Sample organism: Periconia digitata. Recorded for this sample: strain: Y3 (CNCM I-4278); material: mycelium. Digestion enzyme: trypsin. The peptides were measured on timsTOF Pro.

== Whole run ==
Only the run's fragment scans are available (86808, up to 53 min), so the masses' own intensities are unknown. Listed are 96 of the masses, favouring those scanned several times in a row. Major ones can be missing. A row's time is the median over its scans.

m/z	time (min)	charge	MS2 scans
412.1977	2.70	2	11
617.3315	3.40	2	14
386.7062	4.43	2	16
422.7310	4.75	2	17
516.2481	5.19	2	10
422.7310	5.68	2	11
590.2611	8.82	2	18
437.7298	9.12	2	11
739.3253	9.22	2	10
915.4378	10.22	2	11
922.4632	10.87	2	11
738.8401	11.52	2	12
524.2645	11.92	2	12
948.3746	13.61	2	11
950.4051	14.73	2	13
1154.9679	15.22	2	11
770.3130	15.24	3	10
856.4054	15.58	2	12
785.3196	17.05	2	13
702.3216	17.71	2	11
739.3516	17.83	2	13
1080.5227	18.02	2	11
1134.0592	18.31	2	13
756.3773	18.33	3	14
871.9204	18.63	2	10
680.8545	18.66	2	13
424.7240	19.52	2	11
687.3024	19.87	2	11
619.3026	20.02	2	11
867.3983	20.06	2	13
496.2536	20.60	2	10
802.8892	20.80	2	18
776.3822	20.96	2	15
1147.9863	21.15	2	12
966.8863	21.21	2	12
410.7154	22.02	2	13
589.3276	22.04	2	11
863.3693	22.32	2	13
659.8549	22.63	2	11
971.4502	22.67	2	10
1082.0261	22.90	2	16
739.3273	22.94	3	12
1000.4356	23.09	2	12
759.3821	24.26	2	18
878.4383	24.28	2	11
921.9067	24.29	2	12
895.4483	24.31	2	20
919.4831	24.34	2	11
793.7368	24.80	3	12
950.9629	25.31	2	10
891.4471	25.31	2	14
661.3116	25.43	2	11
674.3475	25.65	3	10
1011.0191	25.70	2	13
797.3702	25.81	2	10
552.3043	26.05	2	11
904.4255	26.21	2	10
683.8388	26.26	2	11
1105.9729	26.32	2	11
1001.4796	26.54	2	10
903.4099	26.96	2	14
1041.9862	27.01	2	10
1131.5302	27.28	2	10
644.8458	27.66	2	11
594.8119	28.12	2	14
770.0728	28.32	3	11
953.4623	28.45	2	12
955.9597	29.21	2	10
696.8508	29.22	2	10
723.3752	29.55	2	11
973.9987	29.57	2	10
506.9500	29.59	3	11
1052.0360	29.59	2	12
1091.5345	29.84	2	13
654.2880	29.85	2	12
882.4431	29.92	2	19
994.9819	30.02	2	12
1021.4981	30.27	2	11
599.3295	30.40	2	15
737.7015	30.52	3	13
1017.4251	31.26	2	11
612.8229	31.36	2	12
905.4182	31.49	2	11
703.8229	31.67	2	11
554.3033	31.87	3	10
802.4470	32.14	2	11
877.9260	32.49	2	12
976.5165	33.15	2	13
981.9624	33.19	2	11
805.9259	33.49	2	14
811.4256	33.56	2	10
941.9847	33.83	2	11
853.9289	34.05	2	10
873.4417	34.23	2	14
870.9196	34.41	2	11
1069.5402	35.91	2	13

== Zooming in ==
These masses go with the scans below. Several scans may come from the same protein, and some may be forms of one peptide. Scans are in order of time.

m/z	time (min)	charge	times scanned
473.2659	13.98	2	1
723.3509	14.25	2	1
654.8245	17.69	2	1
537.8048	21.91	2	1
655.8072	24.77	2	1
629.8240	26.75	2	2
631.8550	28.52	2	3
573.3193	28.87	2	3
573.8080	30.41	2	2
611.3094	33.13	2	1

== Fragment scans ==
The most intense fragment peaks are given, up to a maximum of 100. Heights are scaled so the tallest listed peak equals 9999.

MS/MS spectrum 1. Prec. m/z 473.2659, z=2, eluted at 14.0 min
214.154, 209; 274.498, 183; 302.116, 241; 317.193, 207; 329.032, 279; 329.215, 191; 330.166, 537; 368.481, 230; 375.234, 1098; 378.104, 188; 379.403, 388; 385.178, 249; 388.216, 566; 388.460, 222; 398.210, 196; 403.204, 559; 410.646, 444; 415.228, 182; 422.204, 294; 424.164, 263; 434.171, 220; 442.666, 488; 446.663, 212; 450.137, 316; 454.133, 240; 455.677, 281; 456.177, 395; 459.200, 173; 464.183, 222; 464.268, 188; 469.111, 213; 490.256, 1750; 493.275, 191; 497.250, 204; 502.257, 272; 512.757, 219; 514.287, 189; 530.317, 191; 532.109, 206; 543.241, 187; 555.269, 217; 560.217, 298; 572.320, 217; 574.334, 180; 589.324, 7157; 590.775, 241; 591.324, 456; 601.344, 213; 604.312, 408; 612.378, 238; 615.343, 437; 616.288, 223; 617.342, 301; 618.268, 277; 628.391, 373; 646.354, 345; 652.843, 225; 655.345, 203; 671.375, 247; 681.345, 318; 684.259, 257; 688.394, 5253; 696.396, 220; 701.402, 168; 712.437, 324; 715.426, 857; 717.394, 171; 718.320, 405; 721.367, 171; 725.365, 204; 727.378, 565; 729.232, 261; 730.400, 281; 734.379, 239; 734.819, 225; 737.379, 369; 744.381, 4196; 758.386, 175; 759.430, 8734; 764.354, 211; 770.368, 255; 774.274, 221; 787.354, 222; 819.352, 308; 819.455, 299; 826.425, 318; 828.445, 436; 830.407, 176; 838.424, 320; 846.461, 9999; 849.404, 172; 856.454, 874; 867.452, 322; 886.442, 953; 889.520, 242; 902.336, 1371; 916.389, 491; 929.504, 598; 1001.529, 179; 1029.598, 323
Matched peaks:
  375.23 y(3)
  464.27 parent-H2O^2
  490.26 y(4)
  589.32 y(5)
  671.38 y(6)-NH3
  688.39 y(6)
  759.43 y(7)
  828.45 y(8)-H2O
  846.46 y(8)
Putative peptide: VSAVVDTVR
ID confidence: confident
From: Hydantoinase (PDIGIT_LOCUS2254, A0A9W4U4Q6)

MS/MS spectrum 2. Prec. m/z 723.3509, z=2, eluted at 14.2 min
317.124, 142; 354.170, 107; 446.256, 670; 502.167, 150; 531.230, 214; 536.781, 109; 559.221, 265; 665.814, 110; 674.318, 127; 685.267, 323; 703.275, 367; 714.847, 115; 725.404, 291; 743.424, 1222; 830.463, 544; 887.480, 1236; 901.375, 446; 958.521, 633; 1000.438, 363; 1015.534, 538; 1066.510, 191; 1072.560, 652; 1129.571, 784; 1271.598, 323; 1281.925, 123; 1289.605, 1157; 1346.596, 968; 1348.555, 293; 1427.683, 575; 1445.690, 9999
Matched peaks:
  317.12 b(3)
  446.26 y(4)
  531.23 a(7)
  536.78 y(12)^2
  559.22 b(7)
  685.27 b(9)-H2O
  703.28 b(9)
  714.85 parent-NH3^2
  725.40 y(7)-H2O
  743.42 y(7)
  830.46 y(8)
  887.48 y(9)
  901.38 b(11)
  958.52 y(10)
  1000.44 b(12)
  1015.53 y(11)
  1072.56 y(12)
  1129.57 y(13)
  1271.60 y(14)-H2O
  1289.61 y(14)
  1445.69 parent
Putative peptide: VGC(+57.02)GGGAGSPTVGIEK
ID confidence: confident
From: Hydantoinase (PDIGIT_LOCUS2254, A0A9W4U4Q6)

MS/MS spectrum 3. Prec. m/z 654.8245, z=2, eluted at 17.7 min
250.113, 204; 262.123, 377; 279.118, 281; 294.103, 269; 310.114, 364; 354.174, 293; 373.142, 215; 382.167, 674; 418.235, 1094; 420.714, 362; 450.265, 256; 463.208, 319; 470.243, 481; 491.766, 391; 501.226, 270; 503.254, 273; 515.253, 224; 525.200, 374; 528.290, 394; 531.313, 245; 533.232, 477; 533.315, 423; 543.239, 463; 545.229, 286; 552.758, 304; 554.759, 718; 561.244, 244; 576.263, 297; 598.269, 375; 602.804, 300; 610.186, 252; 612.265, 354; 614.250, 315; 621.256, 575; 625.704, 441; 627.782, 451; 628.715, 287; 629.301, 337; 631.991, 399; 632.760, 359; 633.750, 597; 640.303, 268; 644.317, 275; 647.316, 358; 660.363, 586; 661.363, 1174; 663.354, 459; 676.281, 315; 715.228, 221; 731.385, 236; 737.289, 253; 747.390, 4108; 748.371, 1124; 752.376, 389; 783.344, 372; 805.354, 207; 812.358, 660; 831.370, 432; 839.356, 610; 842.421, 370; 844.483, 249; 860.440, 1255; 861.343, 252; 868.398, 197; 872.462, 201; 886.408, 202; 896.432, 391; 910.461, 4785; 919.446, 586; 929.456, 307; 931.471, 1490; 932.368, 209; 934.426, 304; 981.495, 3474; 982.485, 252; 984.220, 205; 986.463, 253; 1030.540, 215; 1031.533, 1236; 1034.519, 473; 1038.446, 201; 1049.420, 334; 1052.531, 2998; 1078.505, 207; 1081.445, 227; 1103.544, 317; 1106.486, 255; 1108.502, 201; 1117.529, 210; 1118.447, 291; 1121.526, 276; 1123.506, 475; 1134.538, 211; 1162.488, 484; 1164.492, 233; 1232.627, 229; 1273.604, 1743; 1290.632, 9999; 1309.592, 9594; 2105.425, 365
Matched peaks:
  382.17 b(4)-NH3
  418.24 y(4)
  545.23 b(5)-NH3
  660.36 y(6)
  747.39 y(7)
  910.46 y(8)
  981.50 y(9)
  1034.52 y(10)-H2O
  1052.53 y(10)
  1134.54 b(11)
Putative peptide: QQAAYSELSGVR
ID confidence: confident
From: Hydantoinase (PDIGIT_LOCUS2254, A0A9W4U4Q6)

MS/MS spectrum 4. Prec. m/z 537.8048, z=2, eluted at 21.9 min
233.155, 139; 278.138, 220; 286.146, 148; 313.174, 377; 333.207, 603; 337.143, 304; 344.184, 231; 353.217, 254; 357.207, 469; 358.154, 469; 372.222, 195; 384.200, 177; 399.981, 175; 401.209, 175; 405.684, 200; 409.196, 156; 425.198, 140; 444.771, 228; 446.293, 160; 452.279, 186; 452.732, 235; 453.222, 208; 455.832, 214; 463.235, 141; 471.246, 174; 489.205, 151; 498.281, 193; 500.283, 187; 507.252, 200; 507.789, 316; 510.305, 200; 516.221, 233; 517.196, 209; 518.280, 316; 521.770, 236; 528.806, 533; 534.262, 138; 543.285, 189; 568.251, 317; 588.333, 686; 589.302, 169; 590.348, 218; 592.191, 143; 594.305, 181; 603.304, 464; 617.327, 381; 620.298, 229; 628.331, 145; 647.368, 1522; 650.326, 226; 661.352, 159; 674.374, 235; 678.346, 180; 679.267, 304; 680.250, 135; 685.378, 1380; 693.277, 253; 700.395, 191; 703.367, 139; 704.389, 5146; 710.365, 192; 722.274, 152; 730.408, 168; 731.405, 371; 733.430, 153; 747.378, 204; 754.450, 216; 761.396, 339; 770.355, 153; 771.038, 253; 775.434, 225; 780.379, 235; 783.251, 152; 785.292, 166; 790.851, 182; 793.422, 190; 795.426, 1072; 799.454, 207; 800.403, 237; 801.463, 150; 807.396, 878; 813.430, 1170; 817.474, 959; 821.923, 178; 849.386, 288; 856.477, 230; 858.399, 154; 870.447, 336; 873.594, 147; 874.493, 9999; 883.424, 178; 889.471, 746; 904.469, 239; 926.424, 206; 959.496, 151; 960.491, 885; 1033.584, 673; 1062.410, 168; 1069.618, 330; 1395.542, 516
Matched peaks:
  333.21 y(3)
  344.18 y(8)-NH3^2
  353.22 b(4)-H2O
  446.29 y(4)
  528.81 parent-H2O^2
  590.35 y(6)
  647.37 y(7)
  704.39 y(8)
  799.45 y(9)-H2O
  817.47 y(9)
  856.48 y(10)-H2O
  874.49 y(10)
Putative peptide: SIGLGGGSIVSK
ID confidence: confident
From: Hydantoinase (PDIGIT_LOCUS2254, A0A9W4U4Q6)

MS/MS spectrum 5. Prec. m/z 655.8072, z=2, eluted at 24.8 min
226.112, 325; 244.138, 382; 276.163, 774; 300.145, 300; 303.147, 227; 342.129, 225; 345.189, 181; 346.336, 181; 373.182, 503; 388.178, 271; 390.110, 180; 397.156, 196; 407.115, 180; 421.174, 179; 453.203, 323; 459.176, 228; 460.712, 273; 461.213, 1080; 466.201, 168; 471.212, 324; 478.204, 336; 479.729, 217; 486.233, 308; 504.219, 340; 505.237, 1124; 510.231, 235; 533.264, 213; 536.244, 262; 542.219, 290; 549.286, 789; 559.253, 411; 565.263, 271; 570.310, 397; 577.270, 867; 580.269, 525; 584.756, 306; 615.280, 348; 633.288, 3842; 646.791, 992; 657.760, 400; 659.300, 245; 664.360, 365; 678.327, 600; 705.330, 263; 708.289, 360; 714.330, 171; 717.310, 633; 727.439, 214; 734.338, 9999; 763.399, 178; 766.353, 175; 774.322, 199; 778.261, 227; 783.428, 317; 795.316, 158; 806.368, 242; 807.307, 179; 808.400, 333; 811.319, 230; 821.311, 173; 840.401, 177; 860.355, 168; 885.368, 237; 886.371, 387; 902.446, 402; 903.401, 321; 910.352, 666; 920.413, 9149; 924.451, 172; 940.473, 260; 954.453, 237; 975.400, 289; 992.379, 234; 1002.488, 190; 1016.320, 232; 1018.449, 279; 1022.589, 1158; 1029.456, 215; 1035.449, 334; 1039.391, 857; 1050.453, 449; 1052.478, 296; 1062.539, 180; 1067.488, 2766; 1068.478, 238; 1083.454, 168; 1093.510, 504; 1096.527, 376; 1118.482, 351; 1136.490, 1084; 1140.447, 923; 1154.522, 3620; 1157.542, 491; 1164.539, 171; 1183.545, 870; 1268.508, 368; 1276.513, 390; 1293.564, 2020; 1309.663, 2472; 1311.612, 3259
Matched peaks:
  276.16 y(2)
  373.18 b(4)-H2O
  460.71 y(7)^2
  505.24 y(4)
  559.25 b(5)-H2O
  577.27 b(5)
  615.28 y(5)-H2O
  633.29 y(5)
  646.79 parent-H2O^2
  678.33 b(6)
  717.31 y(6)-NH3
  734.34 y(6)
  806.37 b(7)
  903.40 b(8)-NH3
  920.41 b(8)
  1035.45 b(9)
  1050.45 y(8)-NH3
  1067.49 y(8)
  1118.48 b(10)-H2O
  1136.49 b(10)
  1154.52 y(9)
Putative peptide: GVSFWTQNDTR
ID confidence: confident
From: Dolichyl-phosphate-mannose--protein mannosyltransferase (PDIGIT_LOCUS4581, A0A9W4XSU7)

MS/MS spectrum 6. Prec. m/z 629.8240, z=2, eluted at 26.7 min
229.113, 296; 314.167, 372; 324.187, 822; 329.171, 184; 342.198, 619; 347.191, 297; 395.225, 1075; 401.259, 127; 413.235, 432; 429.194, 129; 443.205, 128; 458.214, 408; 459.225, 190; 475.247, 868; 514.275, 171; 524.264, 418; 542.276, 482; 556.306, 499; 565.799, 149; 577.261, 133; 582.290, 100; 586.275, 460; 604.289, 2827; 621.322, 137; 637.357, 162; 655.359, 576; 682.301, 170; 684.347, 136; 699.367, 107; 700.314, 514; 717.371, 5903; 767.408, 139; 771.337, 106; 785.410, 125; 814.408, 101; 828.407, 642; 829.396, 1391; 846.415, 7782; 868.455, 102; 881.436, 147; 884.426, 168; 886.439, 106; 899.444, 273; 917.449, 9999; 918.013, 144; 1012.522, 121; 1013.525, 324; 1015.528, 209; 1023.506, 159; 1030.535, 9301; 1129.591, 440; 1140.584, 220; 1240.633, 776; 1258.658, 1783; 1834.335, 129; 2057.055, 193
Matched peaks:
  229.11 b(2)
  314.17 int(LAE)
  324.19 b(3)-H2O
  342.20 b(3)
  347.19 y(3)
  395.23 b(4)-H2O
  413.24 b(4)
  458.21 y(4)-NH3
  459.23 y(8)^2
  475.25 y(4)
  524.26 b(5)-H2O
  542.28 b(5)
  586.28 y(5)-H2O
  604.29 y(5)
  637.36 b(6)-H2O
  655.36 b(6)
  699.37 y(6)-H2O
  717.37 y(6)
  828.41 y(7)-H2O
  829.40 y(7)-NH3
  846.42 y(7)
  899.44 y(8)-H2O
  917.45 y(8)
  1012.52 y(9)-H2O
  1030.54 y(9)
  1129.59 y(10)
Putative peptide: EVLAEIEQEAK
ID confidence: confident
From: Hydantoinase (PDIGIT_LOCUS2254, A0A9W4U4Q6)

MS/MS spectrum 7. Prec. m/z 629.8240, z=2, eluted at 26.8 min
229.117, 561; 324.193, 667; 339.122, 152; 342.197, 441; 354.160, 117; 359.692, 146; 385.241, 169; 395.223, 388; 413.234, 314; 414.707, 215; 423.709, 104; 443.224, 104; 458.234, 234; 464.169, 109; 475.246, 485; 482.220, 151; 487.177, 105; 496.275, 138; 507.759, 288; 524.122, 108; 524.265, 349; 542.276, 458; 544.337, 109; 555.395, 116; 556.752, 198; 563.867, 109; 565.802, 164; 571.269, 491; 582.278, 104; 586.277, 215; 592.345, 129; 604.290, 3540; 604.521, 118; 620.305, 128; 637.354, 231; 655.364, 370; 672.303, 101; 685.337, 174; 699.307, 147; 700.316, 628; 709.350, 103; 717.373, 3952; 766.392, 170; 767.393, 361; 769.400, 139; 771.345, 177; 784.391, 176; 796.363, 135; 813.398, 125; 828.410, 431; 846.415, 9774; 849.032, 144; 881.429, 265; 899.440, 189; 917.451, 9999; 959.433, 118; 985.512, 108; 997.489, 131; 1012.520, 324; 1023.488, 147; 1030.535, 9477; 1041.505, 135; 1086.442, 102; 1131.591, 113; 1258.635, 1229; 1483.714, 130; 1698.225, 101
The same precursor as scan 6 and at about the same time. The peaks in common include scan 6's b(5), b(6), y(4), y(5), y(6), y(7), y(8) and y(9).
Matched peaks:
  229.12 b(2)
  324.19 b(3)-H2O
  342.20 b(3)
  385.24 a(4)
  395.22 b(4)-H2O
  413.23 b(4)
  414.71 y(7)-H2O^2
  423.71 y(7)^2
  475.25 y(4)
  524.27 b(5)-H2O
  542.28 b(5)
  586.28 y(5)-H2O
  604.29 y(5)
  637.35 b(6)-H2O
  655.36 b(6)
  717.37 y(6)
  766.39 b(7)-H2O
  828.41 y(7)-H2O
  846.42 y(7)
  899.44 y(8)-H2O
  917.45 y(8)
  1012.52 y(9)-H2O
  1023.49 b(9)-H2O
  1030.54 y(9)
  1041.51 b(9)
Putative peptide: EVLAEIEQEAK
ID confidence: confident
From: Hydantoinase (PDIGIT_LOCUS2254, A0A9W4U4Q6)

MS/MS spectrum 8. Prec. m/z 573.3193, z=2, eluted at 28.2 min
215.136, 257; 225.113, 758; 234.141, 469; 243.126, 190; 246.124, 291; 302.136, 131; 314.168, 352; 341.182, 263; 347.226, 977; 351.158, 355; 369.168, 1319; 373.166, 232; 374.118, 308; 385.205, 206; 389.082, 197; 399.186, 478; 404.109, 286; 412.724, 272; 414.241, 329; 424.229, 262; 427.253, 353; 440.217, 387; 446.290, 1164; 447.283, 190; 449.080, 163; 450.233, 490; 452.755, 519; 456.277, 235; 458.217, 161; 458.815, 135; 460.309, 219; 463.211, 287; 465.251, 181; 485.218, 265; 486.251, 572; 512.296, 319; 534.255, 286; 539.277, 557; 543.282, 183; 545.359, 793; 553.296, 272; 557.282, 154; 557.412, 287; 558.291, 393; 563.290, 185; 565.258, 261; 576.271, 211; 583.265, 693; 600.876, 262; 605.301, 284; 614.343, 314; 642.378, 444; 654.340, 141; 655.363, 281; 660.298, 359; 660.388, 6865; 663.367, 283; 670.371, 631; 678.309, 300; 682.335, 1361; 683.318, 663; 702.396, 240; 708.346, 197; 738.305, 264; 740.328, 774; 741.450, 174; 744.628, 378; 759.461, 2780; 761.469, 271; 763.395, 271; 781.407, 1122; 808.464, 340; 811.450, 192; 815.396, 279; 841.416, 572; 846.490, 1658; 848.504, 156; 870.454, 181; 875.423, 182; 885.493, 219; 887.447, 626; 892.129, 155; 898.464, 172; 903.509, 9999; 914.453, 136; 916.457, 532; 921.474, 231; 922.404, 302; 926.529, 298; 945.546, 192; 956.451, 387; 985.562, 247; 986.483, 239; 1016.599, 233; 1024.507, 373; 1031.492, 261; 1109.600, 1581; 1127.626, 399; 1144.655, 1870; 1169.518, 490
Matched peaks:
  215.14 a(2)
  234.14 y(2)
  314.17 int(VDV)
  347.23 y(3)
  369.17 b(4)-H2O
  427.25 int(DVVL)
  446.29 y(4)
  486.25 b(5)
  545.36 y(5)
  583.27 b(6)-H2O
  642.38 y(6)-H2O
  660.39 y(6)
  682.34 b(7)-H2O
  741.45 y(7)-H2O
  759.46 y(7)
  781.41 b(8)-H2O
  846.49 y(8)
  885.49 y(9)-H2O
  903.51 y(9)
  1016.60 y(10)
Putative peptide: ELGSVDVVLSK
ID confidence: confident
From: Hydantoinase (PDIGIT_LOCUS2254, A0A9W4U4Q6)

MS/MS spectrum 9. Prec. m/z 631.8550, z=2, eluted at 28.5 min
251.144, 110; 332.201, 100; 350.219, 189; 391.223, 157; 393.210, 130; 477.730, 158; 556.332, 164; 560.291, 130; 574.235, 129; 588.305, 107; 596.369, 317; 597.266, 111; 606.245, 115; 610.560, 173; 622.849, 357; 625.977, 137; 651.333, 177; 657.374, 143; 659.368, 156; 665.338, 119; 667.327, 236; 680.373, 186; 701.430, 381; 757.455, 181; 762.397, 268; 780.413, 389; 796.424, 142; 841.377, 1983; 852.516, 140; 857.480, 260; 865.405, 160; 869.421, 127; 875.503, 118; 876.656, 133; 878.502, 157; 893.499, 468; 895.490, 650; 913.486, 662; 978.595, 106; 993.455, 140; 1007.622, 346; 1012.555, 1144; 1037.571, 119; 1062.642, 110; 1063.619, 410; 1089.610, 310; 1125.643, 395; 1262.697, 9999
Matched peaks:
  251.14 b(2)
  332.20 b(3)-H2O
  350.22 b(3)
  596.37 y(5)
  622.85 parent-H2O^2
  667.33 b(6)
  762.40 b(7)-H2O
  780.41 b(7)
  893.50 b(8)
  913.49 y(8)
  1012.56 y(9)
  1089.61 b(10)-H2O
  1125.64 y(10)
  1262.70 parent
Putative peptide: HLVTDTILLTH
ID confidence: confident
From: Dolichyl-phosphate-mannose--protein mannosyltransferase (PDIGIT_LOCUS4581, A0A9W4XSU7)

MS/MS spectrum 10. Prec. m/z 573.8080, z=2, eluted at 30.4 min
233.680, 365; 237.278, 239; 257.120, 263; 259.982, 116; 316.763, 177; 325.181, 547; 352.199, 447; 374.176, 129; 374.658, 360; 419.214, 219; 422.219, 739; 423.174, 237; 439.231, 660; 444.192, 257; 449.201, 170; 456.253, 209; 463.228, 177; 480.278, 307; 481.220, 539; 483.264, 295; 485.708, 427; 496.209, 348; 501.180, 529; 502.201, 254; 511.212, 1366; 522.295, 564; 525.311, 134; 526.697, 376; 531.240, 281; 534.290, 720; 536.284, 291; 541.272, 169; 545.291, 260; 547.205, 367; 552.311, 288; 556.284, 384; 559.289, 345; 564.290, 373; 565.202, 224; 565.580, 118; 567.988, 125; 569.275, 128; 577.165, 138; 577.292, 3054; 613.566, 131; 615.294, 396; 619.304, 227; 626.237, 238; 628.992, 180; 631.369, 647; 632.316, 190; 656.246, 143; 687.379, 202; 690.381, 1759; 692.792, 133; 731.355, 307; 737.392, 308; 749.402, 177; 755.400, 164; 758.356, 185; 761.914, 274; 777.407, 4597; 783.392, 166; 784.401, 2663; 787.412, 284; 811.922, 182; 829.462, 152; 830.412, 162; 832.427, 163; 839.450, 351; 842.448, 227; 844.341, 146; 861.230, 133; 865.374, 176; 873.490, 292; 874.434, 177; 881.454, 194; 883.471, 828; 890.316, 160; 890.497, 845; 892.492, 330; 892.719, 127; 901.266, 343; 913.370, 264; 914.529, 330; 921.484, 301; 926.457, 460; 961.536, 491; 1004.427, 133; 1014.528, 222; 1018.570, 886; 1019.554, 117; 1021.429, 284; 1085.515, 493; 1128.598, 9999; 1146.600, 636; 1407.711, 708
Matched peaks:
  257.12 b(3)
  352.20 b(4)-H2O
  439.23 b(5)-H2O
  552.31 b(6)-H2O
  559.29 y(5)-H2O
  577.29 y(5)
  690.38 y(6)
  777.41 y(7)
  890.50 y(8)
  926.46 b(9)-NH3
  961.54 y(9)
  1018.57 y(10)
Putative peptide: QGALSLPEFGK
ID confidence: confident
From: Dolichyl-phosphate-mannose--protein mannosyltransferase (PDIGIT_LOCUS4581, A0A9W4XSU7)

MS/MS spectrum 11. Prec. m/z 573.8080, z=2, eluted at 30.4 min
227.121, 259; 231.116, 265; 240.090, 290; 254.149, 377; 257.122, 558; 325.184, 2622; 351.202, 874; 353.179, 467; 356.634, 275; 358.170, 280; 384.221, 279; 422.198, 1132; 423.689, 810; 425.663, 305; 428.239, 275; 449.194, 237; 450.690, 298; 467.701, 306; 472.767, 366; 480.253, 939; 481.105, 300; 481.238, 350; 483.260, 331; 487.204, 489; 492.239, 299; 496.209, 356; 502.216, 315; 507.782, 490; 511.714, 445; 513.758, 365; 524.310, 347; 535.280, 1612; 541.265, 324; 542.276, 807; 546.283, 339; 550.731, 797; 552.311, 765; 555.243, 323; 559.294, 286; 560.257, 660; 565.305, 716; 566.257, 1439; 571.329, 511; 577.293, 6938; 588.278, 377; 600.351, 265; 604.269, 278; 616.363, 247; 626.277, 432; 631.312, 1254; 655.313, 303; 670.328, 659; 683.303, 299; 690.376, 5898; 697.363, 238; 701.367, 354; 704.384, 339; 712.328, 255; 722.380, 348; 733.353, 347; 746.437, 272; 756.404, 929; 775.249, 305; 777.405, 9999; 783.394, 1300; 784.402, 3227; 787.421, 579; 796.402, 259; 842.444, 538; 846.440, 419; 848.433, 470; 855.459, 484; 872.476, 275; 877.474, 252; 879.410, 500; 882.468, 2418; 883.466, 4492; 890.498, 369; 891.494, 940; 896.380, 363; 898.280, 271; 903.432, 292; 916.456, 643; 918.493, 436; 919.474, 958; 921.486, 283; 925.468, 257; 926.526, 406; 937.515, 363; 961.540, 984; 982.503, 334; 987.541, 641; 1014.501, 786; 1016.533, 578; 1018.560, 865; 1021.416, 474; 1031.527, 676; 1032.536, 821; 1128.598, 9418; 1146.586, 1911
The same precursor as scan 10 and at about the same time. Recurring here: scan 10's b(3), y(5), y(6), y(7), y(8), y(9) and y(10).
Matched peaks:
  257.12 b(3)
  351.20 y(3)
  353.18 b(4)-NH3
  472.77 y(9)-NH3^2
  480.25 y(4)
  552.31 b(6)-H2O
  559.29 y(5)-H2O
  565.31 parent-NH3^2
  577.29 y(5)
  690.38 y(6)
  777.41 y(7)
  872.48 y(8)-H2O
  890.50 y(8)
  925.47 b(9)-H2O
  961.54 y(9)
  982.50 b(10)-H2O
  1018.56 y(10)
Putative peptide: QGALSLPEFGK
ID confidence: confident
From: Dolichyl-phosphate-mannose--protein mannosyltransferase (PDIGIT_LOCUS4581, A0A9W4XSU7)

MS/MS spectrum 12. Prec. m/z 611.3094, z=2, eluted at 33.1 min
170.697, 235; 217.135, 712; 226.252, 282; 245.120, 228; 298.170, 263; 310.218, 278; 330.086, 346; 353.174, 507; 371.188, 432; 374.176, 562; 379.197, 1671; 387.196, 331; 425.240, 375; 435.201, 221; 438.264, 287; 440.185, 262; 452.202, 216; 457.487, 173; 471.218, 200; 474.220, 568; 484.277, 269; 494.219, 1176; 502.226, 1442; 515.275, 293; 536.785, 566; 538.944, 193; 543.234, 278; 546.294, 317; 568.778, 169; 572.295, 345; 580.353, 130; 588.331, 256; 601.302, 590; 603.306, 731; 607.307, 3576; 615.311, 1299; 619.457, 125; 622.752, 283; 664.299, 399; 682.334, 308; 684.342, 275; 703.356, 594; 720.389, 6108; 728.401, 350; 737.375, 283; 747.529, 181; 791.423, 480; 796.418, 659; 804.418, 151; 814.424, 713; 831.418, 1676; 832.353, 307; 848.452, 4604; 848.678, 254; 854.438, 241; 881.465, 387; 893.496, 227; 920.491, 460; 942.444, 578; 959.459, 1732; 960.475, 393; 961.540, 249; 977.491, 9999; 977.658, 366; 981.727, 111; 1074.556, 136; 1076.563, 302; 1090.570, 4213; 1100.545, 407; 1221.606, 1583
Matched peaks:
  217.14 a(2)
  371.19 int(LEQ)
  374.18 b(3)
  379.20 y(3)
  494.22 y(4)
  502.23 b(4)
  536.79 y(9)-H2O^2
  607.31 y(5)
  615.31 b(5)
  703.36 y(6)-NH3
  720.39 y(6)
  728.40 b(6)
  831.42 y(7)-NH3
  848.45 y(7)
  959.46 y(8)-H2O
  960.48 y(8)-NH3
  977.49 y(8)
  1090.57 y(9)
  1221.61 parent
Putative peptide: MLEQIIDTMK
ID confidence: confident
From: Hydantoinase (PDIGIT_LOCUS2254, A0A9W4U4Q6)

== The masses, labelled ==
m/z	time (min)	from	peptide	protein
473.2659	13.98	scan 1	VSAVVDTVR	Hydantoinase (A0A9W4U4Q6)
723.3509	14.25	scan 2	VGC(+57.02)GGGAGSPTVGIEK	Hydantoinase (A0A9W4U4Q6)
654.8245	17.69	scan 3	QQAAYSELSGVR	Hydantoinase (A0A9W4U4Q6)
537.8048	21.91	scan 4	SIGLGGGSIVSK	Hydantoinase (A0A9W4U4Q6)
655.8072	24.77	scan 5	GVSFWTQNDTR	Dolichyl-phosphate-mannose--protein mannosyltransferase (A0A9W4XSU7)
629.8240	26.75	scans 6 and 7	EVLAEIEQEAK	Hydantoinase (A0A9W4U4Q6)
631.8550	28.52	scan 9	HLVTDTILLTH	Dolichyl-phosphate-mannose--protein mannosyltransferase (A0A9W4XSU7)
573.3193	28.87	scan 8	ELGSVDVVLSK	Hydantoinase (A0A9W4U4Q6)
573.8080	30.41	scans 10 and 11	QGALSLPEFGK	Dolichyl-phosphate-mannose--protein mannosyltransferase (A0A9W4XSU7)
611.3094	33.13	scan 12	MLEQIIDTMK	Hydantoinase (A0A9W4U4Q6)

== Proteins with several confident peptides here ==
- Scans 1, 2, 3, 4, 6, 7, 8 and 12: 7 peptides of Hydantoinase (PDIGIT_LOCUS2254, A0A9W4U4Q6). These scans cover residues 191-201, 315-326, 336-347, 415-424, 471-479, 488-498 and 660-675 of its 1003 residues.
- Scans 5, 9, 10 and 11: 3 peptides of Dolichyl-phosphate-mannose--protein mannosyltransferase (PDIGIT_LOCUS4581, A0A9W4XSU7). These scans cover residues 306-316, 452-462 and 617-627 of its 811 residues.